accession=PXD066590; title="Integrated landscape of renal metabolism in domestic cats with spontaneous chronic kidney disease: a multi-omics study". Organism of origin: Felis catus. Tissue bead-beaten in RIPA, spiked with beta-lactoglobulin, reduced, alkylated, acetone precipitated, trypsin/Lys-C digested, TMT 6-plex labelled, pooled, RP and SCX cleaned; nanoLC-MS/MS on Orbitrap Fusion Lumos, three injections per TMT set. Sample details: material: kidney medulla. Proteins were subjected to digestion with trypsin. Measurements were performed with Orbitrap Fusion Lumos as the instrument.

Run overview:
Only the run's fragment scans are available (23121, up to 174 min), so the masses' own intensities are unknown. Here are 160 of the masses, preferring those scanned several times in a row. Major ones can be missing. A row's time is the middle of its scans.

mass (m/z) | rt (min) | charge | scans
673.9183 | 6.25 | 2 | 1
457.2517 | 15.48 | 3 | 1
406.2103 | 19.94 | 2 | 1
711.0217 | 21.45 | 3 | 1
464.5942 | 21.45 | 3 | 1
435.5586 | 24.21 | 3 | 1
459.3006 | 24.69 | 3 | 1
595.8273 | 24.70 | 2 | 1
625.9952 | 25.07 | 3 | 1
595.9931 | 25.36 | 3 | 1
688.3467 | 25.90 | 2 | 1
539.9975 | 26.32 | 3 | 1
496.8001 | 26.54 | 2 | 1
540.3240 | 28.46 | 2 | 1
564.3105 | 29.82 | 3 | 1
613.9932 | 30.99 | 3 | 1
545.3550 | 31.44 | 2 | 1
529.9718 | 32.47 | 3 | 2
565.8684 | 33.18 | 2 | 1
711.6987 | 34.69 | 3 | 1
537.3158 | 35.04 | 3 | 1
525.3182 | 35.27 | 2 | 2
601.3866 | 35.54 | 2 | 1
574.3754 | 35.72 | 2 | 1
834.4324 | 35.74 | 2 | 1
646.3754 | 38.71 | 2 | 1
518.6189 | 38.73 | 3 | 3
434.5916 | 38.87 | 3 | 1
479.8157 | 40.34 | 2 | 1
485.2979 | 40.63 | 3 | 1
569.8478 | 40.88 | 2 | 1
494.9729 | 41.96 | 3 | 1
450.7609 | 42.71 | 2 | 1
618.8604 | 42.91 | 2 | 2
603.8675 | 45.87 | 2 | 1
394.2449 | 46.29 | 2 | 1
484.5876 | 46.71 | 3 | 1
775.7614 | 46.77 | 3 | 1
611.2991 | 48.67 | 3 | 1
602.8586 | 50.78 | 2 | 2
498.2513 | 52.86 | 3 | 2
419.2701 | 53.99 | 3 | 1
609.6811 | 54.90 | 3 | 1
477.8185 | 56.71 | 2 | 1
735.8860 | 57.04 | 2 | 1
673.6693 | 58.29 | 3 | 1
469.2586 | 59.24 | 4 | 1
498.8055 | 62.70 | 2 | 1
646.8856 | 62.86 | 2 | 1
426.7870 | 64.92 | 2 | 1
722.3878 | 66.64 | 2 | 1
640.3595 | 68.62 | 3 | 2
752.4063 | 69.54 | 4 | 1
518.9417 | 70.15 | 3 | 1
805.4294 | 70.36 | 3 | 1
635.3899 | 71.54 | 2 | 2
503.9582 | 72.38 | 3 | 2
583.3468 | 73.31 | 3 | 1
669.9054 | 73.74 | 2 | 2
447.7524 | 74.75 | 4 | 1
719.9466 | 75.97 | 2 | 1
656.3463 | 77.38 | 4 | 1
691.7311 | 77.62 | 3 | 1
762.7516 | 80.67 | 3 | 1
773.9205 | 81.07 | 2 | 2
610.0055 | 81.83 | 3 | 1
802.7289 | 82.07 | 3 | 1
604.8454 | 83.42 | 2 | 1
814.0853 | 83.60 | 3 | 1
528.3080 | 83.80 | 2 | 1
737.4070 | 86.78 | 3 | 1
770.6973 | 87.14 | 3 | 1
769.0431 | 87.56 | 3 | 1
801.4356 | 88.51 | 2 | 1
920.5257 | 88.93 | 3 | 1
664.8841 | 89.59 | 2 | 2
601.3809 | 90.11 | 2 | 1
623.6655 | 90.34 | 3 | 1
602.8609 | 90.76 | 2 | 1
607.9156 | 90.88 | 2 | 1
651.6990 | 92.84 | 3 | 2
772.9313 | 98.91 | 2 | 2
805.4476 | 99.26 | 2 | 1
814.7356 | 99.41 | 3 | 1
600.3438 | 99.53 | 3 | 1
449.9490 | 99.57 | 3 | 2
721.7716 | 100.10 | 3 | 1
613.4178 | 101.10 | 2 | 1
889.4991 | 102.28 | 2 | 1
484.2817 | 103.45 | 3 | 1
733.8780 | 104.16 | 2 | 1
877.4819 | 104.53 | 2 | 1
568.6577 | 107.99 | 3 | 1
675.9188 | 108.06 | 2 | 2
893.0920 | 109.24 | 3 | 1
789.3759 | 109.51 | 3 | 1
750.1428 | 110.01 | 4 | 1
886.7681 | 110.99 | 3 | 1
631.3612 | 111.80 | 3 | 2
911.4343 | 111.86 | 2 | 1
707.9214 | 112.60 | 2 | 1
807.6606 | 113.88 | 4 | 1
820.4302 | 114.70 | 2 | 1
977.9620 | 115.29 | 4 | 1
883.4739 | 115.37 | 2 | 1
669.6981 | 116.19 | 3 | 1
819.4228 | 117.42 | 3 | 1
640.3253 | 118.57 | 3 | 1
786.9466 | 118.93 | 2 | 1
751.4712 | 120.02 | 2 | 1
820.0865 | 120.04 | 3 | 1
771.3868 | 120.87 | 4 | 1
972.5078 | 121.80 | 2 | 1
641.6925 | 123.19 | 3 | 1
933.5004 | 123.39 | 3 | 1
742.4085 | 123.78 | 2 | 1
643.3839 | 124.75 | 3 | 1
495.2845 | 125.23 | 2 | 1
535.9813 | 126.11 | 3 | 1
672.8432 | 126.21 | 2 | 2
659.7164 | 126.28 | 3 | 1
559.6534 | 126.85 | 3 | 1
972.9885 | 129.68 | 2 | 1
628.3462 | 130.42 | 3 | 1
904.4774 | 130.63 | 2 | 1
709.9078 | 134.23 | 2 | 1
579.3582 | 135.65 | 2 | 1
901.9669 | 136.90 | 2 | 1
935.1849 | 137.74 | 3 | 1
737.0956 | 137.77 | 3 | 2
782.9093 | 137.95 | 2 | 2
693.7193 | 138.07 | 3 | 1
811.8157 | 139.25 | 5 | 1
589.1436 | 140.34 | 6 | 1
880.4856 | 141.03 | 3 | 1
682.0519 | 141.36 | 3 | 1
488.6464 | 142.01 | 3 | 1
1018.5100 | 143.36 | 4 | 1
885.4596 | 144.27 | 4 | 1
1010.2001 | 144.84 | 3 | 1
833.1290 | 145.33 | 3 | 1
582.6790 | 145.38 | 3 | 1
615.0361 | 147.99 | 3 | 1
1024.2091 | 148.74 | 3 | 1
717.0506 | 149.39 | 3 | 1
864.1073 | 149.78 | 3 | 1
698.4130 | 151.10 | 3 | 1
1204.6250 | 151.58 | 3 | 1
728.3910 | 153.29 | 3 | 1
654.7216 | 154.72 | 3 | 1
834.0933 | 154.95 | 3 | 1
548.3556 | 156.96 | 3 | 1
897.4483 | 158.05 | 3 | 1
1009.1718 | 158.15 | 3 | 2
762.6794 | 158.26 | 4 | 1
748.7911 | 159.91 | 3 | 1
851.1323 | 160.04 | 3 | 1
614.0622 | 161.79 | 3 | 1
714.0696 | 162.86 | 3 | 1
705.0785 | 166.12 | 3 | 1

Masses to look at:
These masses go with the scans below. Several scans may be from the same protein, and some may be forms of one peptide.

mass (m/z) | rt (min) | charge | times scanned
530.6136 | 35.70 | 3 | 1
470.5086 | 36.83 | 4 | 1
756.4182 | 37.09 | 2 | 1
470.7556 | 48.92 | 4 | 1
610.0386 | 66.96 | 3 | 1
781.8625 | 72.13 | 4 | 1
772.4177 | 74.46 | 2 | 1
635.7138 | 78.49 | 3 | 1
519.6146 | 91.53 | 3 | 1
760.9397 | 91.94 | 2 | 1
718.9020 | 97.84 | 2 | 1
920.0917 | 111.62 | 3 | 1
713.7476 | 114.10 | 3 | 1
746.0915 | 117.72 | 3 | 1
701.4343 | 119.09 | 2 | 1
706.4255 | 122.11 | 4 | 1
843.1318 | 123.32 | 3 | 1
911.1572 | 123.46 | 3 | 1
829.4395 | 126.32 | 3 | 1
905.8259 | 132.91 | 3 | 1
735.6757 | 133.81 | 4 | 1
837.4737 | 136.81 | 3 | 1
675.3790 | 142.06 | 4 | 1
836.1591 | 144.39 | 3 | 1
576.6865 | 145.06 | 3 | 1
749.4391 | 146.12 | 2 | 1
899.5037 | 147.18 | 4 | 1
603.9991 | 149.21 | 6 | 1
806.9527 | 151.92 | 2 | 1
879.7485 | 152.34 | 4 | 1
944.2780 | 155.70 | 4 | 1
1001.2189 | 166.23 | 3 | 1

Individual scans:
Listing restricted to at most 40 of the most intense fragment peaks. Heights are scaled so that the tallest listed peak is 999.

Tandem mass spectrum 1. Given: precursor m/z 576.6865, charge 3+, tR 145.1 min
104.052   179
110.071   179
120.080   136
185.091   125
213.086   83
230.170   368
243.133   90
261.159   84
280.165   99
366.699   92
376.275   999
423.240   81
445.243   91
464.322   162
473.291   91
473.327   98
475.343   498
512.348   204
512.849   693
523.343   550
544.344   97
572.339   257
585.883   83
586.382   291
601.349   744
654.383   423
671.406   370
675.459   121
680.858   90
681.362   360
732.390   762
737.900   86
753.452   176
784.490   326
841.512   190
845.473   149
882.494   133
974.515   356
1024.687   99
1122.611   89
Candidates, best first: {"[TMT6plex]-VGWVLGPDSLVK[TMT6plex]": "very high, 99%"}
From: Aminotransferase class I/classII large domain-containing protein (KYAT1, A0ABI8AII4)
Fragment assignments:
m/z 230.17: intact tag
m/z 376.28: y1
m/z 475.34: y2
m/z 544.34: a3
m/z 572.34: b3
m/z 671.41: b4
m/z 675.46: y4
m/z 784.49: b5
m/z 841.51: b6
m/z 1122.61: b9-H2O

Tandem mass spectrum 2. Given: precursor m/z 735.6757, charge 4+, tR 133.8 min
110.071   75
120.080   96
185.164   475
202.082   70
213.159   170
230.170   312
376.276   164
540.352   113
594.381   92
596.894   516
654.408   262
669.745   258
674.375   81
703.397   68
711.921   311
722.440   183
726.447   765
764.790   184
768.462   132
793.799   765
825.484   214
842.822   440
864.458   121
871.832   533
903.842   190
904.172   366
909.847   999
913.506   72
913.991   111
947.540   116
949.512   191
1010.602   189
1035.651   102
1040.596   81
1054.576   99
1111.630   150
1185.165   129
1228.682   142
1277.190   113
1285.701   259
Candidates, best first: {"VLNSFSDGLK[TMT6plex]NIDDLK[TMT6plex]GAFAK[TMT6plex]": "very high, 99%"}
From: Hemoglobin subunit beta-A/B (HBB, P07412) (or a close relative)
Fragment assignments:
m/z 120.08: imm(F)
m/z 185.16: a2
m/z 202.08: internal NS
m/z 213.16: b2
m/z 230.17: intact tag
m/z 376.28: y1
m/z 540.35: y6++
m/z 594.38: y3
m/z 596.89: y7++
m/z 654.41: y8++
m/z 669.75: y12+++
m/z 711.92: y9++
m/z 722.44: y5
m/z 726.45: y14+++
m/z 764.79: y15+++
m/z 768.46: y10++
m/z 793.80: y16+++
m/z 825.48: y11++
m/z 842.82: y17+++
m/z 871.83: y18+++
m/z 909.85: y19+++
m/z 947.54: y20+++

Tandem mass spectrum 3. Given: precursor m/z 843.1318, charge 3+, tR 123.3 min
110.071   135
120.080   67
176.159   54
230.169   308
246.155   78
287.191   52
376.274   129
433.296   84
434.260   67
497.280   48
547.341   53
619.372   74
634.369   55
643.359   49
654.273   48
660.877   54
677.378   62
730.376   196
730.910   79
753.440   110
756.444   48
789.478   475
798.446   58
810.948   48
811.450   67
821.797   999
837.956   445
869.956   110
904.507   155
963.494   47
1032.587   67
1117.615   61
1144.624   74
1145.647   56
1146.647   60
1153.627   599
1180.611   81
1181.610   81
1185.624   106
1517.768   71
Candidates, best first: {"[TMT6plex]-GFLSAEEK[TMT6plex]GM[Oxidation]VN[Deamidated]GLWGK[TMT6plex]": "very high, 99%"}
From: a variant or close relative of Hemoglobin subunit beta-A/B (HBB, P07412)
Fragment assignments:
m/z 120.08: imm(F)
m/z 230.17: intact tag
m/z 287.19: b1
m/z 376.27: y1
m/z 433.30: y2
m/z 434.26: b2
m/z 547.34: b3
m/z 619.37: y3
m/z 634.37: b4
m/z 660.88: b8++
m/z 789.48: y5
m/z 821.80: precursor-CH4SO+++
m/z 869.96: b12++
m/z 904.51: y6
m/z 963.49: b7

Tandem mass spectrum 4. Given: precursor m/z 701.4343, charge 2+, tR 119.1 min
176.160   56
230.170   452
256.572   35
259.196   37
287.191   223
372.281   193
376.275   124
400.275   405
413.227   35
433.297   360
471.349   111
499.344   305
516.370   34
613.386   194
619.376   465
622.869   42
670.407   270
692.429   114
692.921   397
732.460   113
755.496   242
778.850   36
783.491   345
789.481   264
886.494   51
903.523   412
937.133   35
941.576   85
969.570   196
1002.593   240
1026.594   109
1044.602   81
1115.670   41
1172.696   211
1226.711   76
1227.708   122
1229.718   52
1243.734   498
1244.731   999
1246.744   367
Candidates, best first: {"[TMT6plex]-GLVNGLWGK[TMT6plex]": "very high, 99%"}
From: Hemoglobin subunit beta-A/B (HBB, P07412) (or a close relative)
Fragment assignments:
m/z 230.17: intact tag
m/z 259.20: a1
m/z 287.19: b1
m/z 372.28: a2
m/z 376.28: y1
m/z 400.28: b2
m/z 433.30: y2
m/z 471.35: a3
m/z 499.34: b3
m/z 613.39: b4
m/z 619.38: y3
m/z 670.41: b5
m/z 692.43: precursor-H2O++
m/z 692.92: precursor-NH3++
m/z 732.46: y4
m/z 755.50: a6
m/z 783.49: b6
m/z 789.48: y5
m/z 886.49: y6-NH3
m/z 903.52: y6
m/z 941.58: a7
m/z 969.57: b7
m/z 1002.59: y7
m/z 1026.59: b8
m/z 1115.67: y8

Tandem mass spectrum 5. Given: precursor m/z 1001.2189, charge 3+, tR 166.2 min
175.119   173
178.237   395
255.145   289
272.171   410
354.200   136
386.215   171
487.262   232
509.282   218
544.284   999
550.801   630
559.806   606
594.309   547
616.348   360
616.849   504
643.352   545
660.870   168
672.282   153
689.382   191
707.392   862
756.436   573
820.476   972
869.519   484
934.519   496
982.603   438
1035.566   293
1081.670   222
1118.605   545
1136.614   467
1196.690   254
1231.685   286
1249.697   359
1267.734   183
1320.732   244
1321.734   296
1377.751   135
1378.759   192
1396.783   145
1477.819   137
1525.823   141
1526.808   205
Candidates, best first: {"[TMT6plex]-SNYLLNTTIAGVEEADVLLLVGTNPR": "very high, 99%"}
From: NADH-ubiquinone oxidoreductase 75 kDa subunit, mitochondrial (NDUFS1, A0ABI7ZB33)
Fragment assignments:
m/z 175.12: y1
m/z 255.15: y2-NH3
m/z 272.17: y2
m/z 386.22: y3
m/z 487.26: y4
m/z 544.28: y5
m/z 594.31: b3
m/z 643.35: y6
m/z 689.38: b4-H2O
m/z 707.39: b4
m/z 756.44: y7
m/z 820.48: b5
m/z 869.52: y8
m/z 934.52: b6
m/z 982.60: y9
m/z 1035.57: b7
m/z 1081.67: y10
m/z 1118.61: b8-H2O
m/z 1136.61: b8
m/z 1196.69: y11
m/z 1231.69: b9-H2O
m/z 1249.70: b9
m/z 1267.73: y12
m/z 1320.73: b10
m/z 1321.73: b10 M+1
m/z 1377.75: b11
m/z 1378.76: y13-H2O
m/z 1396.78: y13
m/z 1525.82: y14

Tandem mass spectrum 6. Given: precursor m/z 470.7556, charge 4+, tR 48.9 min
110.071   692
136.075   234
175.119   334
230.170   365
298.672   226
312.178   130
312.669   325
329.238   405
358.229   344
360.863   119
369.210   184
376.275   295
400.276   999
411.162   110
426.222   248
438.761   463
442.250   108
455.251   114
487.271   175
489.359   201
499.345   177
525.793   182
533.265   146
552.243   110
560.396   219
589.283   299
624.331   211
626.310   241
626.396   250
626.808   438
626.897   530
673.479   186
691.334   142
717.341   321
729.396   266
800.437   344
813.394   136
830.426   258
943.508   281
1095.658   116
Candidates, best first: {"[TMT6plex]-VAVN[Deamidated]DAHLLQYNHR": "high, 95%"}
From: Galectin (LGALS3, A0ABI7Z349)
Fragment assignments:
m/z 110.07: imm(H)
m/z 136.08: imm(Y)
m/z 175.12: y1
m/z 230.17: intact tag
m/z 312.18: y2
m/z 329.24: b1
m/z 360.86: y8+++
m/z 400.28: b2
m/z 426.22: y3
m/z 499.35: b3
m/z 525.79: b8++
m/z 589.28: y4
m/z 691.33: y11++
m/z 717.34: y5
m/z 729.40: b5
m/z 800.44: b6
m/z 813.39: y6-NH3
m/z 830.43: y6
m/z 943.51: y7

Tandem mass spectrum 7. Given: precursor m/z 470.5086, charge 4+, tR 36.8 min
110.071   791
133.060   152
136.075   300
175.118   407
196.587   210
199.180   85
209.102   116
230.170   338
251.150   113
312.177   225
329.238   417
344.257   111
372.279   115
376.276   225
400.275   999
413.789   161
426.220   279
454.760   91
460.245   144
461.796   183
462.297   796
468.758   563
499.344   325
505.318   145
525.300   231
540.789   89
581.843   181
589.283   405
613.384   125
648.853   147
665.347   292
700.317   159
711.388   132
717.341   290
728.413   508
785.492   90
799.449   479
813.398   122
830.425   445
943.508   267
Relative to scan 6, the neutral mass is about 0.99 Da lighter. The peaks in common include scan 6's b3, y1, y2, y3, y4, y5, y6 and y7. Moved by the same mass, divided by the ion's charge: that scan's b5 to 728.41, b6 to 799.45, b8++ to 525.30.
Candidates, best first: {"[TMT6plex]-VAVNDAHLLQYNHR": "very high, 99%"}
From: Galectin (LGALS3, A0ABI7Z349)
Fragment assignments:
m/z 110.07: imm(H)
m/z 136.08: imm(Y)
m/z 175.12: y1
m/z 209.10: internal AH
m/z 230.17: intact tag
m/z 251.15: internal HL
m/z 312.18: y2
m/z 329.24: b1
m/z 372.28: a2
m/z 400.28: b2
m/z 426.22: y3
m/z 460.25: b7-NH3++
m/z 468.76: b7++
m/z 499.34: b3
m/z 525.30: b8++
m/z 540.79: y8++
m/z 581.84: b9++
m/z 589.28: y4
m/z 613.38: b4
m/z 700.32: y5-NH3
m/z 711.39: b5-NH3
m/z 717.34: y5
m/z 728.41: b5
m/z 799.45: b6
m/z 813.40: y6-NH3
m/z 830.43: y6
m/z 943.51: y7

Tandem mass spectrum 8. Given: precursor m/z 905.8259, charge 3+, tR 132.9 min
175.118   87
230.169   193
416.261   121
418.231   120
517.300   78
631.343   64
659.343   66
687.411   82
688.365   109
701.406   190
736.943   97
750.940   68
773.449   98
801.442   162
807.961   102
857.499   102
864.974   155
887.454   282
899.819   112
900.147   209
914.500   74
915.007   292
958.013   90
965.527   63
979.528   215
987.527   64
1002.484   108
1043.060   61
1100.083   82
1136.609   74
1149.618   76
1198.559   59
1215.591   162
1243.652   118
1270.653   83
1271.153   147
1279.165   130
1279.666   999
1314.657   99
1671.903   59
Candidates, best first: {"[TMT6plex]-GMVNGLWGK[TMT6plex]VNVDEVGGEALGR": "very high, 99%"}
From: a variant or close relative of Hemoglobin subunit beta-A/B (HBB, P07412)
Fragment assignments:
m/z 175.12: y1
m/z 230.17: intact tag
m/z 416.26: y4
m/z 418.23: b2
m/z 517.30: b3
m/z 631.34: b4
m/z 659.34: y7
m/z 688.37: b5
m/z 701.41: b9++
m/z 750.94: b10++
m/z 773.45: a6
m/z 801.44: b6
m/z 807.96: b11++
m/z 857.50: b12++
m/z 864.97: y15++
m/z 887.45: y9
m/z 899.82: precursor-H2O+++
m/z 900.15: precursor-NH3+++
m/z 915.01: b13++
m/z 958.01: y16++
m/z 979.53: b14++
m/z 987.53: b7
m/z 1002.48: y10
m/z 1043.06: y18++
m/z 1100.08: y19++
m/z 1149.62: y20++
m/z 1198.56: y12-NH3
m/z 1215.59: y12
m/z 1314.66: y13
m/z 1671.90: y14

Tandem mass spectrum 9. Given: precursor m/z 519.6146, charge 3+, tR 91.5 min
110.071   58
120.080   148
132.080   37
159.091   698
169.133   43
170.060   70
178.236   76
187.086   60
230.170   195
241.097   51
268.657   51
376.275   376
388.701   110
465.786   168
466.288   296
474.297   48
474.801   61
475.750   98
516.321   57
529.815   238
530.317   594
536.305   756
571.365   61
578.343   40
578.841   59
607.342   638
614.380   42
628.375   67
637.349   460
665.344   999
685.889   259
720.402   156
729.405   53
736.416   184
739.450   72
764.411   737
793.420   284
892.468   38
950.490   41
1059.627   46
Candidates, best first: {"[TMT6plex]-SSGGFVWAC[Carbamidomethyl]K[TMT6plex]": "very high, 99%"}
From: Isocitrate dehydrogenase [NADP] (IDH2, A0ABI7YM89)
Fragment assignments:
m/z 120.08: imm(F)
m/z 159.09: imm(W)
m/z 230.17: intact tag
m/z 268.66: y2++
m/z 376.28: y1
m/z 388.70: y4-NH3++
m/z 536.31: y2
m/z 607.34: y3
m/z 637.35: a5
m/z 665.34: b5
m/z 736.42: a6
m/z 764.41: b6
m/z 793.42: y4
m/z 950.49: b7

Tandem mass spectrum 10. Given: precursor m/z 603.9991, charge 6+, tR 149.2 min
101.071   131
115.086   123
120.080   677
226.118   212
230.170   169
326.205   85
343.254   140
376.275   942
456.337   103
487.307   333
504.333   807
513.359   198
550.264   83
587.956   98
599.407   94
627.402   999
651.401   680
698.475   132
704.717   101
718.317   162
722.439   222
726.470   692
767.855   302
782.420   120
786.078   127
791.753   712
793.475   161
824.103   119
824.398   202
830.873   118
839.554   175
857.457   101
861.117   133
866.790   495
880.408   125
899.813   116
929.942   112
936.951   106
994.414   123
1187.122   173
Candidates, best first: {"[TMT6plex]-LLGNVLVC[Carbamidomethyl]VLAHHFGHDFNPQVQAAFQK[TMT6plex] picked at isotope +1": "very high, 99%"}
From: Hemoglobin subunit beta-A/B (HBB, P07412) (or a close relative)
Fragment assignments:
m/z 101.07: imm(Q)
m/z 120.08: imm(F)
m/z 226.12: internal PQ
m/z 230.17: intact tag
m/z 326.21: y3++
m/z 343.25: b1
m/z 376.28: y1
m/z 456.34: b2
m/z 487.31: y2-NH3
m/z 504.33: y2
m/z 513.36: b3
m/z 599.41: a4
m/z 627.40: b4
m/z 651.40: y3
m/z 698.48: a5
m/z 704.72: b17+++
m/z 722.44: y4
m/z 726.47: b5
m/z 791.75: b19+++
m/z 793.48: y5
m/z 824.10: b20+++
m/z 839.55: b6
m/z 866.79: b21+++
m/z 899.81: b22+++
m/z 1187.12: b19++

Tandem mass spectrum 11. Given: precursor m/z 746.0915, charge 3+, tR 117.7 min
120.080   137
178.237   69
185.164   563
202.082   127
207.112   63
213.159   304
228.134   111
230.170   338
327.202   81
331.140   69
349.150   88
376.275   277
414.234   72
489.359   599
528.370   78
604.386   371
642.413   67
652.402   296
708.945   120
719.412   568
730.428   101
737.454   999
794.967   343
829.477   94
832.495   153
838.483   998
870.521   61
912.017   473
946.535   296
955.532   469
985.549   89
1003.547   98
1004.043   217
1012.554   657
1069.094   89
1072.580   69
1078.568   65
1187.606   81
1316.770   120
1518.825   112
Candidates, best first: {"VLNSFSDGLK[TMT6plex]NIDDLK[TMT6plex]": "very high, 99%"}
From: Hemoglobin subunit beta-A/B (HBB, P07412) (or a close relative)
Fragment assignments:
m/z 120.08: imm(F)
m/z 185.16: a2
m/z 202.08: internal NS
m/z 213.16: b2
m/z 228.13: internal LN
m/z 230.17: intact tag
m/z 327.20: b3
m/z 331.14: internal NSF-H2O
m/z 349.15: internal NSF
m/z 376.28: y1
m/z 414.23: b4
m/z 489.36: y2
m/z 528.37: internal GLK[TMT6plex]
m/z 604.39: y3
m/z 642.41: internal GLK[TMT6plex]N
m/z 652.40: y7++
m/z 708.95: y8++
m/z 719.41: y4
m/z 737.45: y9++
m/z 794.97: y10++
m/z 829.48: y11-H2O++
m/z 832.50: y5
m/z 838.48: y11++
m/z 912.02: y12++
m/z 946.54: y6
m/z 955.53: y13++
m/z 1003.55: y14-H2O++
m/z 1004.04: y14-NH3++
m/z 1012.55: y14++
m/z 1069.09: y15++

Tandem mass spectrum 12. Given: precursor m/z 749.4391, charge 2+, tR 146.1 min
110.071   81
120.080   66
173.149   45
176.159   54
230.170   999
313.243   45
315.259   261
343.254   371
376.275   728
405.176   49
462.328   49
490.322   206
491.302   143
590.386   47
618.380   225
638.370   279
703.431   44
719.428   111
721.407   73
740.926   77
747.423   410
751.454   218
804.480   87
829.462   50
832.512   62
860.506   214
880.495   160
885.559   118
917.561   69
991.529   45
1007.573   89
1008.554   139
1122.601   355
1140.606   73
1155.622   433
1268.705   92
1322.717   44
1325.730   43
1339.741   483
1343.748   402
Candidates, best first: {"[TMT6plex]-IFQEIFDK[TMT6plex]": "very high, 99%"}
From: Isocitrate dehydrogenase [NADP] (IDH2, A0ABI7YM89)
Fragment assignments:
m/z 120.08: imm(F)
m/z 230.17: intact tag
m/z 315.26: a1
m/z 343.25: b1
m/z 376.28: y1
m/z 405.18: internal FQE
m/z 462.33: a2
m/z 490.32: b2
m/z 491.30: y2
m/z 590.39: a3
m/z 618.38: b3
m/z 638.37: y3
m/z 719.43: a4
m/z 740.93: precursor-NH3++
m/z 747.42: b4
m/z 751.45: y4
m/z 832.51: a5
m/z 860.51: b5
m/z 880.50: y5
m/z 991.53: y6-NH3
m/z 1007.57: b6
m/z 1008.55: y6
m/z 1122.60: b7
m/z 1155.62: y7

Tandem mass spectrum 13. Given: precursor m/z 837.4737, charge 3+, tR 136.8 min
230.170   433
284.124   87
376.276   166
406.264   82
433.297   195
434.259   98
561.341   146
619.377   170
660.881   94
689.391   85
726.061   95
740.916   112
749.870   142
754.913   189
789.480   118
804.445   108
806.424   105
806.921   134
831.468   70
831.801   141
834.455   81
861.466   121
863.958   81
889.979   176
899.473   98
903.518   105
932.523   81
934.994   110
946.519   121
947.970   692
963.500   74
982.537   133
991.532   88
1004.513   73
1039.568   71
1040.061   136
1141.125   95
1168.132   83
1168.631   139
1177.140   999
Against scan 3, the neutral mass is about 16.97 Da lighter. The peaks in common include scan 3's b2, b7, b8++, y1, y2, y3 and y5. Shifted by that mass, divided by the ion's charge: scan 3's b12++ to 861.47.
Candidates, best first: {"[TMT6plex]-GFLSAEEK[TMT6plex]GMVNGLWGK[TMT6plex]": "very high, 99%"}
From: a variant or close relative of Hemoglobin subunit beta-A/B (HBB, P07412)
Fragment assignments:
m/z 230.17: intact tag
m/z 376.28: y1
m/z 406.26: a2
m/z 433.30: y2
m/z 434.26: b2
m/z 619.38: y3
m/z 660.88: b8++
m/z 689.39: b9++
m/z 754.91: b10++
m/z 789.48: y5
m/z 804.45: b11++
m/z 831.47: precursor-H2O+++
m/z 831.80: precursor-NH3+++
m/z 834.46: b6
m/z 861.47: b12++
m/z 889.98: b13++
m/z 903.52: y6
m/z 946.52: b14++
m/z 963.50: b7
m/z 982.54: y14++
m/z 1039.57: b15++
m/z 1040.06: b15++ M+1

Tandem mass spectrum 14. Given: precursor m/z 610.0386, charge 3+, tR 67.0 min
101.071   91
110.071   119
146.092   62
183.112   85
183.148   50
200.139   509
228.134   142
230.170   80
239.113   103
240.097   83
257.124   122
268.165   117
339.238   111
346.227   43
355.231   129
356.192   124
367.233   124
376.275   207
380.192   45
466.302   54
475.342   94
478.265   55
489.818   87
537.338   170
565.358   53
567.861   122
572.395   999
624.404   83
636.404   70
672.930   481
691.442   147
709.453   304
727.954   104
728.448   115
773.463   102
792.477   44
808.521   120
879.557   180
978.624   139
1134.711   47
Candidates, best first: no confident match

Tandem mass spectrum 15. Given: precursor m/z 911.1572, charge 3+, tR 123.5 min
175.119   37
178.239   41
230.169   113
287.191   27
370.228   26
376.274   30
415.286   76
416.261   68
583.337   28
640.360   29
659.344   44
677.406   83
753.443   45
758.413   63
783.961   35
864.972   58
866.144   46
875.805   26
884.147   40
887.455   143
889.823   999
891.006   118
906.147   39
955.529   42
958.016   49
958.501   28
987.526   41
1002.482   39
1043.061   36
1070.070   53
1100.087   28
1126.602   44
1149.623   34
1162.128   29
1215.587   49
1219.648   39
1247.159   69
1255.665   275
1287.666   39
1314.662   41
Against scan 8, the neutral mass is about 15.99 Da heavier. Shared peaks include that scan's y10, y12, y13, y15++, y16++, y18++, y19++ and y20++. Shifted by that mass, divided by the ion's charge: that scan's b14++ to 987.53.
Candidates, best first: {"[TMT6plex]-GM[Oxidation]VNGLWGK[TMT6plex]VNVDEVGGEALGR": "very high, 99%"}
From: a variant or close relative of Hemoglobin subunit beta-A/B (HBB, P07412)
Fragment assignments:
m/z 175.12: y1
m/z 230.17: intact tag
m/z 287.19: b1
m/z 370.23: b2-CH4SO
m/z 416.26: y4
m/z 583.34: b4-CH4SO
m/z 640.36: b5-CH4SO
m/z 659.34: y7
m/z 753.44: b6-CH4SO
m/z 758.41: y8
m/z 864.97: y15++
m/z 887.46: y9
m/z 889.82: precursor-CH4SO+++
m/z 958.02: y16++
m/z 987.53: b14++
m/z 1002.48: y10
m/z 1043.06: y18++
m/z 1100.09: y19++
m/z 1149.62: y20++
m/z 1215.59: y12
m/z 1314.66: y13

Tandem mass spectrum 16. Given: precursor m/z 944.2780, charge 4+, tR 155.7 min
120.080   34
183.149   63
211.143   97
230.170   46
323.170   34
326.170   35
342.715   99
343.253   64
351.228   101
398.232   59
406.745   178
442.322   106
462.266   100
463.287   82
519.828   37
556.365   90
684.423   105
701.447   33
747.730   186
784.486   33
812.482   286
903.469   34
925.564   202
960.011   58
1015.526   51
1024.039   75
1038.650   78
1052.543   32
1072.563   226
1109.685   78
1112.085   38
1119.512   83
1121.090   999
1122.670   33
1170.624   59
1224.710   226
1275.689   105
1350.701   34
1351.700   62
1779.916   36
Candidates, best first: {"[TMT6plex]-LVNQQLLADPLVPPQLTIK[TMT6plex]DFYMTDSISR": "very high, 99%"}
From: NADH-ubiquinone oxidoreductase 75 kDa subunit, mitochondrial (NDUFS1, A0ABI7ZB33)
Fragment assignments:
m/z 120.08: imm(F)
m/z 183.15: internal PL-CO
m/z 211.14: internal PL
m/z 230.17: intact tag
m/z 323.17: internal PPQ
m/z 326.17: internal DPL
m/z 343.25: b1
m/z 442.32: b2
m/z 462.27: y4
m/z 556.37: b3
m/z 684.42: b4
m/z 747.73: y17+++
m/z 784.49: a5
m/z 812.48: b5
m/z 903.47: y13++
m/z 925.56: b6
m/z 960.01: y14++
m/z 1015.53: y15-NH3++
m/z 1024.04: y15++
m/z 1038.65: b7
m/z 1072.56: y16++
m/z 1109.69: b8
m/z 1112.09: y17-H2O++
m/z 1119.51: y9
m/z 1121.09: y17++
m/z 1170.62: y18++
m/z 1224.71: b9
m/z 1275.69: y20++

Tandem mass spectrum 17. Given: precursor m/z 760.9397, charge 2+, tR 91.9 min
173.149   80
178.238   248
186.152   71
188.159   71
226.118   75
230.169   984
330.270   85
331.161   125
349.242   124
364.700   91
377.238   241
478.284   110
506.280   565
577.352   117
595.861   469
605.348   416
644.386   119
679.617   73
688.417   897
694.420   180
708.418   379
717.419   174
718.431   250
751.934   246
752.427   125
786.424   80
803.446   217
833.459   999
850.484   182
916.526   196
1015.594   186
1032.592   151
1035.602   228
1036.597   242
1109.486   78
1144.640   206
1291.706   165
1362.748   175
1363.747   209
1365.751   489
Candidates, best first: {"[TMT6plex]-FEVIDK[TMT6plex]PQS": "very high, 99%"}
From: ATP synthase peripheral stalk subunit F6, mitochondrial (ATP5PF, A0ABI7YEX0)
Fragment assignments:
m/z 226.12: internal PQ
m/z 230.17: intact tag
m/z 331.16: y3
m/z 349.24: a1
m/z 377.24: b1
m/z 478.28: a2
m/z 506.28: b2
m/z 577.35: a3
m/z 595.86: b6++
m/z 605.35: b3
m/z 644.39: b7++
m/z 688.42: y4
m/z 708.42: b8++
m/z 718.43: b4
m/z 751.93: precursor-H2O++
m/z 752.43: precursor-NH3++
m/z 786.42: y5-NH3
m/z 803.45: y5
m/z 833.46: b5
m/z 916.53: y6
m/z 1015.59: y7
m/z 1144.64: y8

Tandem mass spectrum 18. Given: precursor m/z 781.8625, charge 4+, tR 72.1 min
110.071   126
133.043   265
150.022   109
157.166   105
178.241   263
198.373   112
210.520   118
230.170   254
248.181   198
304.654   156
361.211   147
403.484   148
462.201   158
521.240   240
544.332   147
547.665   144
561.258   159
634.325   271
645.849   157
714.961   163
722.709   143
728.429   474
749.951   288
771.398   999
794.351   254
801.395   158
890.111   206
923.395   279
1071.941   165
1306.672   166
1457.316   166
Candidates, best first: {"[TMT6plex]-MC[Carbamidomethyl]LC[Carbamidomethyl]EAC[Carbamidomethyl]AAQEHQGHELVPLEQER": "high, 90%"}
From: Tripartite motif containing 47 (TRIM47, A0ABI8AFU9)
Fragment assignments:
m/z 110.07: imm(H)
m/z 133.04: imm(C(cam))
m/z 230.17: intact tag
m/z 361.21: b1
m/z 521.24: b2
m/z 561.26: y4
m/z 634.33: b3
m/z 771.40: y6
m/z 794.35: b4
m/z 923.40: b5
m/z 1306.67: y11

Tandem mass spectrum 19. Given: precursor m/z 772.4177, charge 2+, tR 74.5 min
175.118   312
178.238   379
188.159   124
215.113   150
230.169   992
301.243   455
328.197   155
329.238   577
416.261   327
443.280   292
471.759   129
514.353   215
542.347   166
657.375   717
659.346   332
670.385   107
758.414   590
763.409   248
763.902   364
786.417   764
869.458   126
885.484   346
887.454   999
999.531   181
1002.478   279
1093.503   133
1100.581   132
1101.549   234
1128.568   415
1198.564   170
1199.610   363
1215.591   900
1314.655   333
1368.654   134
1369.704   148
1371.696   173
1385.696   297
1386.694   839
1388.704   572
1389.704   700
Compared with scan 8, the neutral mass is about 1171.64 Da lighter. Recurring here: scan 8's y1, y4, y7, y9, y10 and y12.
Candidates, best first: {"[TMT6plex]-VNVDEVGGEALGR": "very high, 99%"}
From: Hemoglobin subunit beta-A/B (HBB, P07412) (or a close relative)
Fragment assignments:
m/z 175.12: y1
m/z 215.11: y2-NH3
m/z 230.17: intact tag
m/z 301.24: a1
m/z 328.20: y3-NH3
m/z 329.24: b1
m/z 416.26: y4
m/z 443.28: b2
m/z 514.35: a3
m/z 542.35: b3
m/z 657.38: b4
m/z 659.35: y7
m/z 758.41: y8
m/z 763.41: precursor-H2O++
m/z 763.90: precursor-NH3++
m/z 786.42: b5
m/z 885.48: b6
m/z 887.45: y9
m/z 999.53: b8
m/z 1002.48: y10
m/z 1100.58: a9
m/z 1101.55: y11
m/z 1128.57: b9
m/z 1198.56: y12-NH3
m/z 1199.61: b10
m/z 1215.59: y12
m/z 1369.70: b12

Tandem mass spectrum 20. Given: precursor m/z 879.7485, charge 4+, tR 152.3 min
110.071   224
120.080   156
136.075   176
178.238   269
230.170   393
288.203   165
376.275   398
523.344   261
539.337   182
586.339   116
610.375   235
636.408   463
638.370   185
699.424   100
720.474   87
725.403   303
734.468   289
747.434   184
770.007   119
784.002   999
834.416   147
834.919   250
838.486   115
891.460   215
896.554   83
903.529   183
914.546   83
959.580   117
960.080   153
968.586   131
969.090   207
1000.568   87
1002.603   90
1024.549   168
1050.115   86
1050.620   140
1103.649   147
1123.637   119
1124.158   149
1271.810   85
Candidates, best first: {"[TMT6plex]-SLQSVGLK[TMT6plex]PVVPQGSYFFVADISDFK[TMT6plex]": "very high, 99%"}
From: Aminotransferase class I/classII large domain-containing protein (KYAT1, A0ABI8AII4)
Fragment assignments:
m/z 120.08: imm(F)
m/z 136.08: imm(Y)
m/z 230.17: intact tag
m/z 376.28: y1
m/z 523.34: y2
m/z 636.41: b8++
m/z 638.37: y3
m/z 725.40: y4
m/z 734.47: b10++
m/z 784.00: b11++
m/z 838.49: y5
m/z 896.55: b13++
m/z 914.55: b7
m/z 959.58: b15-H2O++
m/z 960.08: b15-H2O++ M+1
m/z 968.59: b15++
m/z 969.09: b15++ M+1
m/z 1024.55: y7
m/z 1050.12: b16++
m/z 1050.62: b16++ M+1
m/z 1271.81: b8
Likely also present: [TMT6plex]-VADALTQAVAHMDDLPTAMSALSDLHAYK[TMT6plex] (4+, m/z 879.21): y2 539.34, b4 586.34, y3 610.38, b5 699.42, y4 747.43

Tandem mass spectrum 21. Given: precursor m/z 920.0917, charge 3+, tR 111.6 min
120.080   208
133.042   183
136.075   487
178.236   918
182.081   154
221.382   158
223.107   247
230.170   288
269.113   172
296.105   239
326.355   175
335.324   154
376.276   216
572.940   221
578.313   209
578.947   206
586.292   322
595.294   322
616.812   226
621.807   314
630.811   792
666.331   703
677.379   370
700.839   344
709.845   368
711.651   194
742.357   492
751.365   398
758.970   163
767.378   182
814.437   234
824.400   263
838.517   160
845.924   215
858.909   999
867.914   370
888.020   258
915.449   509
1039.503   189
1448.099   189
Candidates, best first: {"[TMT6plex]-GQYVHSGSSGAASTQSLFTAC[Carbamidomethyl]YSY": "high, 90%"}
From: Fructose-bisphosphate aldolase (ALDOB, A0ABI7WN22)
Fragment assignments:
m/z 120.08: imm(F)
m/z 133.04: imm(C(cam))
m/z 136.08: imm(Y)
m/z 182.08: y1
m/z 230.17: intact tag
m/z 269.11: y2
m/z 578.31: b3
m/z 586.29: b10-H2O++
m/z 595.29: b10++
m/z 621.81: b11-H2O++
m/z 630.81: b11++
m/z 666.33: b12++
m/z 677.38: b4
m/z 700.84: b13-H2O++
m/z 709.85: b13++
m/z 751.37: b14-H2O++
m/z 814.44: b5
m/z 824.40: b15++
m/z 858.91: b16-H2O++
m/z 867.91: b16++
m/z 915.45: b17-H2O++
m/z 1039.50: b19-H2O++

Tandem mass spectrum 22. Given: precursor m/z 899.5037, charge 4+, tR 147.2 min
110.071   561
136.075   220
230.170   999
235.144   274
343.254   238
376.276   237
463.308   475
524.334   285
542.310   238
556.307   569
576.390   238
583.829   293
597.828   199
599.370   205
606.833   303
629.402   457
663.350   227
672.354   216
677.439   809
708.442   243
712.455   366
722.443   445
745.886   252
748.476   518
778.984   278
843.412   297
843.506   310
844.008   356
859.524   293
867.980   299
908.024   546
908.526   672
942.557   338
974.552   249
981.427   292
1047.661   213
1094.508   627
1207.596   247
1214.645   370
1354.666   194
Candidates, best first: {"[TMT6plex]-LAEFK[TMT6plex]PLWIEEPTSPDDILGHATISK[TMT6plex]": "very high, 99%"}
From: L-fuconate dehydratase (ENOSF1, A0ABI7WES6)
Fragment assignments:
m/z 110.07: imm(H)
m/z 230.17: intact tag
m/z 343.25: b1
m/z 376.28: y1
m/z 463.31: y2
m/z 524.33: b5++
m/z 576.39: y3
m/z 629.40: b7++
m/z 677.44: y4
m/z 722.44: b8++
m/z 748.48: y5
m/z 778.98: b9++
m/z 843.51: b10++
m/z 844.01: b10++ M+1
m/z 908.02: b11++
m/z 908.53: b11++ M+1
m/z 942.56: y7
m/z 1047.66: b5

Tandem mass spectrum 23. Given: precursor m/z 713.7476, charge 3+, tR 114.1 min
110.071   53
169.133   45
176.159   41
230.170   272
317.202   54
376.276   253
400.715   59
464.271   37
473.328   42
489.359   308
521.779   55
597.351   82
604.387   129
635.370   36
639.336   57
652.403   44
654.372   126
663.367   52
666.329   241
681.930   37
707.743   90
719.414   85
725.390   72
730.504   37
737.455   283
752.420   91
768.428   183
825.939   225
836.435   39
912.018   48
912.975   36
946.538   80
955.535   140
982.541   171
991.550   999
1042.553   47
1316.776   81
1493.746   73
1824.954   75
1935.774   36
Relative to scan 11, this peptide measures about 97.03 Da lighter. Recurring here: that scan's y1, y2, y3, y4, y6, y7++, y9++ and y12++. Shifted by that mass: scan 11's b4 to 317.20 (b1 here).
Candidates, best first: {"[TMT6plex]-SFSDGLK[TMT6plex]NIDDLK[TMT6plex]": "very high, 99%"}
From: Hemoglobin subunit beta-A/B (HBB, P07412) (or a close relative)
Fragment assignments:
m/z 230.17: intact tag
m/z 317.20: b1
m/z 376.28: y1
m/z 464.27: b2
m/z 489.36: y2
m/z 597.35: b7++
m/z 604.39: y3
m/z 652.40: y7++
m/z 654.37: b8++
m/z 666.33: b4
m/z 707.74: precursor-H2O+++
m/z 719.41: y4
m/z 737.46: y9++
m/z 768.43: b10++
m/z 825.94: b11++
m/z 836.44: b6
m/z 912.02: y12++
m/z 946.54: y6

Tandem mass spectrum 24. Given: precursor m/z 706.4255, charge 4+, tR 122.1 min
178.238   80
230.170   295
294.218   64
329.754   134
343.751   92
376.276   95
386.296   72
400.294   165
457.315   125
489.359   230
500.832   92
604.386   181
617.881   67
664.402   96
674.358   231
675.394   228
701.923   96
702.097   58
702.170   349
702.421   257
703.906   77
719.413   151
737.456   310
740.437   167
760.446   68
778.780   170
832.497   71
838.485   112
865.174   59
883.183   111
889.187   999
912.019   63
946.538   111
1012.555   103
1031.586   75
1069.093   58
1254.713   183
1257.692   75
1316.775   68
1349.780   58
Against scan 11, the neutral mass is about 586.42 Da heavier. Recurring here: scan 11's y4, y5, y6, y9++, y11++, y12++, y14++ and y15++.
Candidates, best first: {"[TMT6plex]-K[TMT6plex]VLNSFSDGLK[TMT6plex]NIDDLK[TMT6plex]": "very high, 99%"}
From: Hemoglobin subunit beta-A/B (HBB, P07412) (or a close relative)
Fragment assignments:
m/z 230.17: intact tag
m/z 294.22: b1++
m/z 343.75: b2++
m/z 376.28: y1
m/z 400.29: b3++
m/z 457.32: b4++
m/z 489.36: y2
m/z 500.83: b5++
m/z 604.39: y3
m/z 617.88: b7++
m/z 664.40: b12+++
m/z 675.39: b8++
m/z 701.92: precursor-H2O++++
m/z 702.10: b13+++
m/z 702.17: precursor-NH3++++
m/z 702.42: precursor-NH3++++ M+1
m/z 703.91: b9++
m/z 719.41: y4
m/z 737.46: y9++
m/z 740.44: b14+++
m/z 760.45: b10++
m/z 778.78: b15+++
m/z 832.50: y5
m/z 838.49: y11++
m/z 912.02: y12++
m/z 946.54: y6
m/z 1012.56: y14++
m/z 1069.09: y15++
m/z 1349.78: b8

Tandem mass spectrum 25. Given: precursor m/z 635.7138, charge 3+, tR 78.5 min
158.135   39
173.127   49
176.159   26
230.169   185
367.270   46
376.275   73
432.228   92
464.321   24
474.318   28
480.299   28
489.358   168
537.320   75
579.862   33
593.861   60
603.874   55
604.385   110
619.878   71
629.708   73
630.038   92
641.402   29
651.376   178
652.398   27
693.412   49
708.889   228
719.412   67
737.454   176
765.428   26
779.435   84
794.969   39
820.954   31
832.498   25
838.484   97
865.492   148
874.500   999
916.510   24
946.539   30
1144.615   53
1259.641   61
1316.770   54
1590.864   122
Against scan 23, the neutral mass is about 234.10 Da lighter. The peaks in common include scan 23's y1, y2, y3, y4, y6, y7++ and y9++. Shifted by that mass, divided by the ion's charge: scan 23's b4 to 432.23 (b2 here), b7++ to 480.30 (b5++ here), b8++ to 537.32 (b6++ here), b10++ to 651.38 (b8++ here), b11++ to 708.89 (b9++ here).
Candidates, best first: {"[TMT6plex]-SDGLK[TMT6plex]NIDDLK[TMT6plex]": "very high, 99%"}
From: Hemoglobin subunit beta-A/B (HBB, P07412) (or a close relative)
Fragment assignments:
m/z 230.17: intact tag
m/z 376.28: y1
m/z 432.23: b2
m/z 480.30: b5++
m/z 489.36: y2
m/z 537.32: b6++
m/z 593.86: b7++
m/z 604.39: y3
m/z 629.71: precursor-H2O+++
m/z 630.04: precursor-NH3+++
m/z 651.38: b8++
m/z 652.40: y7++
m/z 708.89: b9++
m/z 719.41: y4
m/z 737.45: y9++
m/z 765.43: b10++
m/z 794.97: y10++
m/z 832.50: y5
m/z 946.54: y6

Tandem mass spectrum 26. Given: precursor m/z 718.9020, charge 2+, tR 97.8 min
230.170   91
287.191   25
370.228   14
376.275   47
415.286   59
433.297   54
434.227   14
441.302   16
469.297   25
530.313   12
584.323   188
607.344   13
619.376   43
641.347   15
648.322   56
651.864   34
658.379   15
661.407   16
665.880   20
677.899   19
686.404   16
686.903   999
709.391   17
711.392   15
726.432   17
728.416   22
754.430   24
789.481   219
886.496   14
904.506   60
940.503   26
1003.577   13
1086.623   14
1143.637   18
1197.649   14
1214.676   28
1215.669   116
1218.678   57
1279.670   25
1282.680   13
Against scan 3, the neutral mass is about 1090.58 Da lighter. Recurring here: scan 3's b1, y1, y2, y3, y5 and y6.
Candidates, best first: {"[TMT6plex]-GM[Oxidation]VN[Deamidated]GLWGK[TMT6plex]": "very high, 99%"}
From: a variant or close relative of Hemoglobin subunit beta-A/B (HBB, P07412)
Fragment assignments:
m/z 230.17: intact tag
m/z 287.19: b1
m/z 370.23: b2-CH4SO
m/z 376.28: y1
m/z 415.29: y2-H2O
m/z 433.30: y2
m/z 434.23: b2
m/z 469.30: b3-CH4SO
m/z 584.32: b4-CH4SO
m/z 619.38: y3
m/z 641.35: b5-CH4SO
m/z 648.32: b4
m/z 686.90: precursor-CH4SO++
m/z 754.43: b6-CH4SO
m/z 789.48: y5
m/z 904.51: y6
m/z 940.50: b7-CH4SO
m/z 1003.58: y7

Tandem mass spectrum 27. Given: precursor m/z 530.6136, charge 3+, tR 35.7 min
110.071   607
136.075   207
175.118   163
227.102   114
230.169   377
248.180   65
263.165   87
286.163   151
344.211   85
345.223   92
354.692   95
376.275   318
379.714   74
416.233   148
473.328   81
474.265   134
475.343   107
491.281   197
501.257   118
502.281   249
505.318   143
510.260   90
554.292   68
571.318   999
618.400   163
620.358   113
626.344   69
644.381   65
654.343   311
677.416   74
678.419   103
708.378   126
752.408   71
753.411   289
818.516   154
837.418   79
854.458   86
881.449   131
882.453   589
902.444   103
Candidates, best first: {"[TMT6plex]-NFYVEHPEVAR": "very high, 99%"}
From: RNA helicase (DDX17, A0ABI7YED6)
Fragment assignments:
m/z 110.07: imm(H)
m/z 136.08: imm(Y)
m/z 175.12: y1
m/z 227.10: internal PE
m/z 230.17: intact tag
m/z 286.16: y5++
m/z 344.21: b1
m/z 345.22: y3
m/z 354.69: y6++
m/z 474.27: y4
m/z 491.28: b2
m/z 501.26: b6-H2O++
m/z 510.26: b6++
m/z 554.29: y5-NH3
m/z 571.32: y5
m/z 626.34: a3
m/z 654.34: b3
m/z 708.38: y6
m/z 753.41: b4
m/z 837.42: y7
m/z 854.46: a5
m/z 882.45: b5

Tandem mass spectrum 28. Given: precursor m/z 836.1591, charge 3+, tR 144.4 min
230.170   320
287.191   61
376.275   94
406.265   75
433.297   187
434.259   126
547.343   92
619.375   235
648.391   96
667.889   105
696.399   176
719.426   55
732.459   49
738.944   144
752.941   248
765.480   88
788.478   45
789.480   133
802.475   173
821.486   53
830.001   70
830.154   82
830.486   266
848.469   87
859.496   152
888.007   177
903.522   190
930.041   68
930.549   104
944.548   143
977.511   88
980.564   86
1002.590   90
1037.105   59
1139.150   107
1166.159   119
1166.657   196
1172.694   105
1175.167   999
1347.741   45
Compared with scan 4, this peptide measures about 1104.60 Da heavier. Shared peaks include scan 4's b1, y1, y2, y3, y4, y5, y6 and y7.
Candidates, best first: {"[TMT6plex]-GFLTAEEK[TMT6plex]GLVNGLWGK[TMT6plex]": "very high, 99%"}
From: Hemoglobin subunit beta-A/B (HBB, P07412) (or a close relative)
Fragment assignments:
m/z 230.17: intact tag
m/z 287.19: b1
m/z 376.28: y1
m/z 406.27: a2
m/z 433.30: y2
m/z 434.26: b2
m/z 547.34: b3
m/z 619.38: y3
m/z 648.39: b4
m/z 667.89: b8++
m/z 696.40: b9++
m/z 719.43: b5
m/z 732.46: y4
m/z 752.94: b10++
m/z 765.48: y10++
m/z 789.48: y5
m/z 802.48: b11++
m/z 821.49: y11-NH3++
m/z 830.00: y11++
m/z 830.15: precursor-H2O+++
m/z 830.49: precursor-NH3+++
m/z 848.47: b6
m/z 859.50: b12++
m/z 888.01: b13++
m/z 903.52: y6
m/z 930.04: y13++
m/z 930.55: y13++ M+1
m/z 944.55: b14++
m/z 977.51: b7
m/z 980.56: y14++
m/z 1002.59: y7
m/z 1037.11: y15++
m/z 1172.69: y9

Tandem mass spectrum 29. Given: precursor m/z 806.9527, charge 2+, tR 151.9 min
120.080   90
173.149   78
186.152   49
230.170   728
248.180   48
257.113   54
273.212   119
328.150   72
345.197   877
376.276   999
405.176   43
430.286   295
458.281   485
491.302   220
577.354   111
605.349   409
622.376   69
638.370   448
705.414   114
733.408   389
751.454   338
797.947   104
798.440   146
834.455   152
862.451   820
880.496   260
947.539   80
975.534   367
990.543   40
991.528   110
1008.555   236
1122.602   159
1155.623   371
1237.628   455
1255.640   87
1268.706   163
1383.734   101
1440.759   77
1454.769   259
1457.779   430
Against scan 12, the neutral mass is about 115.03 Da heavier. Shared peaks include that scan's y1, y2, y3, y4, y5, y6 and y7. Shifted by that mass: scan 12's b1 to 458.28 (b2 here), b2 to 605.35 (b3 here), b3 to 733.41 (b4 here), b4 to 862.45 (b5 here), b5 to 975.53 (b6 here).
Candidates, best first: {"[TMT6plex]-DIFQEIFDK[TMT6plex]": "very high, 99%"}
From: Isocitrate dehydrogenase [NADP] (IDH2, A0ABI7YM89)
Fragment assignments:
m/z 120.08: imm(F)
m/z 230.17: intact tag
m/z 345.20: b1
m/z 376.28: y1
m/z 405.18: internal FQE
m/z 430.29: a2
m/z 458.28: b2
m/z 491.30: y2
m/z 577.35: a3
m/z 605.35: b3
m/z 638.37: y3
m/z 705.41: a4
m/z 733.41: b4
m/z 751.45: y4
m/z 797.95: precursor-H2O++
m/z 798.44: precursor-NH3++
m/z 834.46: a5
m/z 862.45: b5
m/z 880.50: y5
m/z 947.54: a6
m/z 975.53: b6
m/z 990.54: y6-H2O
m/z 991.53: y6-NH3
m/z 1008.56: y6
m/z 1122.60: b7
m/z 1155.62: y7
m/z 1237.63: b8
m/z 1268.71: y8

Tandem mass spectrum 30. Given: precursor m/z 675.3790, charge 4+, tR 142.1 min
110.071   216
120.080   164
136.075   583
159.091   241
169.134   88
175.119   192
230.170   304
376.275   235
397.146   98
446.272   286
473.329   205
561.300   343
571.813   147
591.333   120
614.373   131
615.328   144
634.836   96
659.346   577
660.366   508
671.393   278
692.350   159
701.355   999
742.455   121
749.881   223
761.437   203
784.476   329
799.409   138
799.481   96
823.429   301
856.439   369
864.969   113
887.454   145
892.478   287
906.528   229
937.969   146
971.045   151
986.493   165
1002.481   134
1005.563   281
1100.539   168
Relative to scan 19, this peptide measures about 1154.67 Da heavier. Shared peaks include that scan's y1, y7, y9 and y10.
Candidates, best first: {"[TMT6plex]-GLVN[Deamidated]GLWGK[TMT6plex]VNVDEVGGEALGR": "high, 95%"}
From: Hemoglobin subunit beta-A/B (HBB, P07412) (or a close relative)
Fragment assignments:
m/z 159.09: imm(W)
m/z 175.12: y1
m/z 230.17: intact tag
m/z 614.37: b4
m/z 659.35: y7
m/z 671.39: b5
m/z 742.46: b10++
m/z 784.48: b6
m/z 799.48: b11++
m/z 864.97: y15++
m/z 887.45: y9
m/z 906.53: b13++
m/z 971.05: b14++
m/z 1002.48: y10
m/z 1005.56: y17-H2O++

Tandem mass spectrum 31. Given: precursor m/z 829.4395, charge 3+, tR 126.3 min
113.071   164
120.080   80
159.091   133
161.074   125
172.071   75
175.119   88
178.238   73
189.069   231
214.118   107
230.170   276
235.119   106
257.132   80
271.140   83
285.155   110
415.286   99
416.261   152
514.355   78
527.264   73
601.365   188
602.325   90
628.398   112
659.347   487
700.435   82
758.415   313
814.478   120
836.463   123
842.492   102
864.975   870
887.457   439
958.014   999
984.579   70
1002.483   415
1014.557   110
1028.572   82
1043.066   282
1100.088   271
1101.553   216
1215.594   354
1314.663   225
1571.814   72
Compared with scan 8, this peptide measures about 229.16 Da lighter. Recurring here: that scan's y9, y10, y12, y13, y15++, y16++, y18++ and y19++. Moved by the same mass: that scan's b2 to 189.07.
Candidates, best first: {"GMVNGLWGK[TMT6plex]VNVDEVGGEALGR": "very high, 99%"}
From: a variant or close relative of Hemoglobin subunit beta-A/B (HBB, P07412)
Fragment assignments:
m/z 159.09: imm(W)
m/z 161.07: a2
m/z 172.07: internal NG
m/z 175.12: y1
m/z 189.07: b2
m/z 214.12: internal VN
m/z 230.17: intact tag
m/z 271.14: internal VNG
m/z 285.16: internal NGL
m/z 415.29: internal GK[TMT6plex]
m/z 416.26: y4
m/z 514.36: internal GK[TMT6plex]V
m/z 601.37: internal WGK[TMT6plex]
m/z 602.33: y6
m/z 628.40: internal GK[TMT6plex]VN
m/z 659.35: y7
m/z 700.44: internal WGK[TMT6plex]V
m/z 758.42: y8
m/z 836.46: y14++
m/z 864.98: y15++
m/z 887.46: y9
m/z 958.01: y16++
m/z 1002.48: y10
m/z 1014.56: y17++
m/z 1043.07: y18++
m/z 1100.09: y19++
m/z 1101.55: y11
m/z 1215.59: y12
m/z 1314.66: y13

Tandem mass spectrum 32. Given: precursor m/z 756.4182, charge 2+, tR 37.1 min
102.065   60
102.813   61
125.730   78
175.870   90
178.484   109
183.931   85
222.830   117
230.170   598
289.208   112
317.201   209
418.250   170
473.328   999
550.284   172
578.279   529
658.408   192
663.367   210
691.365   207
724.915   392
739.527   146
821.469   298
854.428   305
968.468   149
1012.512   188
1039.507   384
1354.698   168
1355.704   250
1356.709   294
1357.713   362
Candidates, best first: {"[TMT6plex]-STC[Carbamidomethyl]IYGGAPK[TMT6plex]": "very high, 99%"}
From: RNA helicase (DDX17, A0ABI7YED6)
Fragment assignments:
m/z 230.17: intact tag
m/z 289.21: a1
m/z 317.20: b1
m/z 418.25: b2
m/z 473.33: y2
m/z 550.28: a3
m/z 578.28: b3
m/z 658.41: y5
m/z 663.37: a4
m/z 691.37: b4
m/z 821.47: y6
m/z 854.43: b5
m/z 968.47: b7
m/z 1039.51: b8

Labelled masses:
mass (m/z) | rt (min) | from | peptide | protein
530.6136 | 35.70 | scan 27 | [TMT6plex]-NFYVEHPEVAR | DDX17
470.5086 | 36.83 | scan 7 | [TMT6plex]-VAVNDAHLLQYNHR | LGALS3
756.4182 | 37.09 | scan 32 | [TMT6plex]-STC[Carbamidomethyl]IYGGAPK[TMT6plex] | DDX17
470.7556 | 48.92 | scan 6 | [TMT6plex]-VAVN[Deamidated]DAHLLQYNHR | LGALS3
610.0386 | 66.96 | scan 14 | unknown | -
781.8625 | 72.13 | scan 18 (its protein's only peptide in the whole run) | [TMT6plex]-MC[Carbamidomethyl]LC[Carbamidomethyl]EAC[Carbamidomethyl]AAQEHQGHELVPLEQER | TRIM47 (rests on one peptide)
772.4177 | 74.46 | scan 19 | [TMT6plex]-VNVDEVGGEALGR | HBB (or a close relative)
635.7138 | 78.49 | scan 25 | [TMT6plex]-SDGLK[TMT6plex]NIDDLK[TMT6plex] | HBB (or a close relative)
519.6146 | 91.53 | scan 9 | [TMT6plex]-SSGGFVWAC[Carbamidomethyl]K[TMT6plex] | IDH2
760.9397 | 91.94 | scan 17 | [TMT6plex]-FEVIDK[TMT6plex]PQS | ATP5PF
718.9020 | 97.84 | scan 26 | [TMT6plex]-GM[Oxidation]VN[Deamidated]GLWGK[TMT6plex] | a variant or close relative of HBB
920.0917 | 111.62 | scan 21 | [TMT6plex]-GQYVHSGSSGAASTQSLFTAC[Carbamidomethyl]YSY | ALDOB
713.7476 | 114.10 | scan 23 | [TMT6plex]-SFSDGLK[TMT6plex]NIDDLK[TMT6plex] | HBB (or a close relative)
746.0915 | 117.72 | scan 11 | VLNSFSDGLK[TMT6plex]NIDDLK[TMT6plex] | HBB (or a close relative)
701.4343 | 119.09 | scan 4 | [TMT6plex]-GLVNGLWGK[TMT6plex] | HBB (or a close relative)
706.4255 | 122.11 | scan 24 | [TMT6plex]-K[TMT6plex]VLNSFSDGLK[TMT6plex]NIDDLK[TMT6plex] | HBB (or a close relative)
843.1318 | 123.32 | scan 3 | [TMT6plex]-GFLSAEEK[TMT6plex]GM[Oxidation]VN[Deamidated]GLWGK[TMT6plex] | a variant or close relative of HBB
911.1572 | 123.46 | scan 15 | [TMT6plex]-GM[Oxidation]VNGLWGK[TMT6plex]VNVDEVGGEALGR | a variant or close relative of HBB
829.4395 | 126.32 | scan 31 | GMVNGLWGK[TMT6plex]VNVDEVGGEALGR | a variant or close relative of HBB
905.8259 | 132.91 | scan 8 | [TMT6plex]-GMVNGLWGK[TMT6plex]VNVDEVGGEALGR | a variant or close relative of HBB
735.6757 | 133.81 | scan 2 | VLNSFSDGLK[TMT6plex]NIDDLK[TMT6plex]GAFAK[TMT6plex] | HBB (or a close relative)
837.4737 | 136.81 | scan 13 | [TMT6plex]-GFLSAEEK[TMT6plex]GMVNGLWGK[TMT6plex] | a variant or close relative of HBB
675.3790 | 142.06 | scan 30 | [TMT6plex]-GLVN[Deamidated]GLWGK[TMT6plex]VNVDEVGGEALGR | HBB (or a close relative)
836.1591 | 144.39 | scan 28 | [TMT6plex]-GFLTAEEK[TMT6plex]GLVNGLWGK[TMT6plex] | HBB (or a close relative)
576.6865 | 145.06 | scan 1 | [TMT6plex]-VGWVLGPDSLVK[TMT6plex] | KYAT1
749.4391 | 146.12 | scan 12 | [TMT6plex]-IFQEIFDK[TMT6plex] | IDH2
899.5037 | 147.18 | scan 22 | [TMT6plex]-LAEFK[TMT6plex]PLWIEEPTSPDDILGHATISK[TMT6plex] | ENOSF1
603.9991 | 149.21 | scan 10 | [TMT6plex]-LLGNVLVC[Carbamidomethyl]VLAHHFGHDFNPQVQAAFQK[TMT6plex] picked at isotope +1 | HBB (or a close relative)
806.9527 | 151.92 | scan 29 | [TMT6plex]-DIFQEIFDK[TMT6plex] | IDH2
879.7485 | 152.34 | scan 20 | [TMT6plex]-SLQSVGLK[TMT6plex]PVVPQGSYFFVADISDFK[TMT6plex] | KYAT1
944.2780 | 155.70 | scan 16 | [TMT6plex]-LVNQQLLADPLVPPQLTIK[TMT6plex]DFYMTDSISR | NDUFS1
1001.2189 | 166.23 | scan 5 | [TMT6plex]-SNYLLNTTIAGVEEADVLLLVGTNPR | NDUFS1

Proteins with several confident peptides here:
- Scans 1 and 20: 2 peptides of Aminotransferase class I/classII large domain-containing protein (KYAT1, A0ABI8AII4). These scans cover residues 291-302 and 358-383 of its 459 residues.
- Scans 2, 3, 4, 8, 10, 11, 13, 15, 19, 23, 24, 25, 26, 28, 30 and 31: 13 peptides of Hemoglobin subunit beta-A/B (HBB, P07412) or of its close relatives.
- Scans 5 and 16: 2 peptides of NADH-ubiquinone oxidoreductase 75 kDa subunit, mitochondrial (NDUFS1, A0ABI7ZB33). These scans cover residues 347-372 and 638-666 of its 691 residues.
- Scans 9, 12 and 29: 3 peptides of Isocitrate dehydrogenase [NADP] (IDH2, A0ABI7YM89). These scans cover residues 264-272 and 300-309 of its 452 residues.
- Scans 27 and 32: 2 peptides of RNA helicase (DDX17, A0ABI7YED6). These scans cover residues 133-143 and 275-284 of its 731 residues.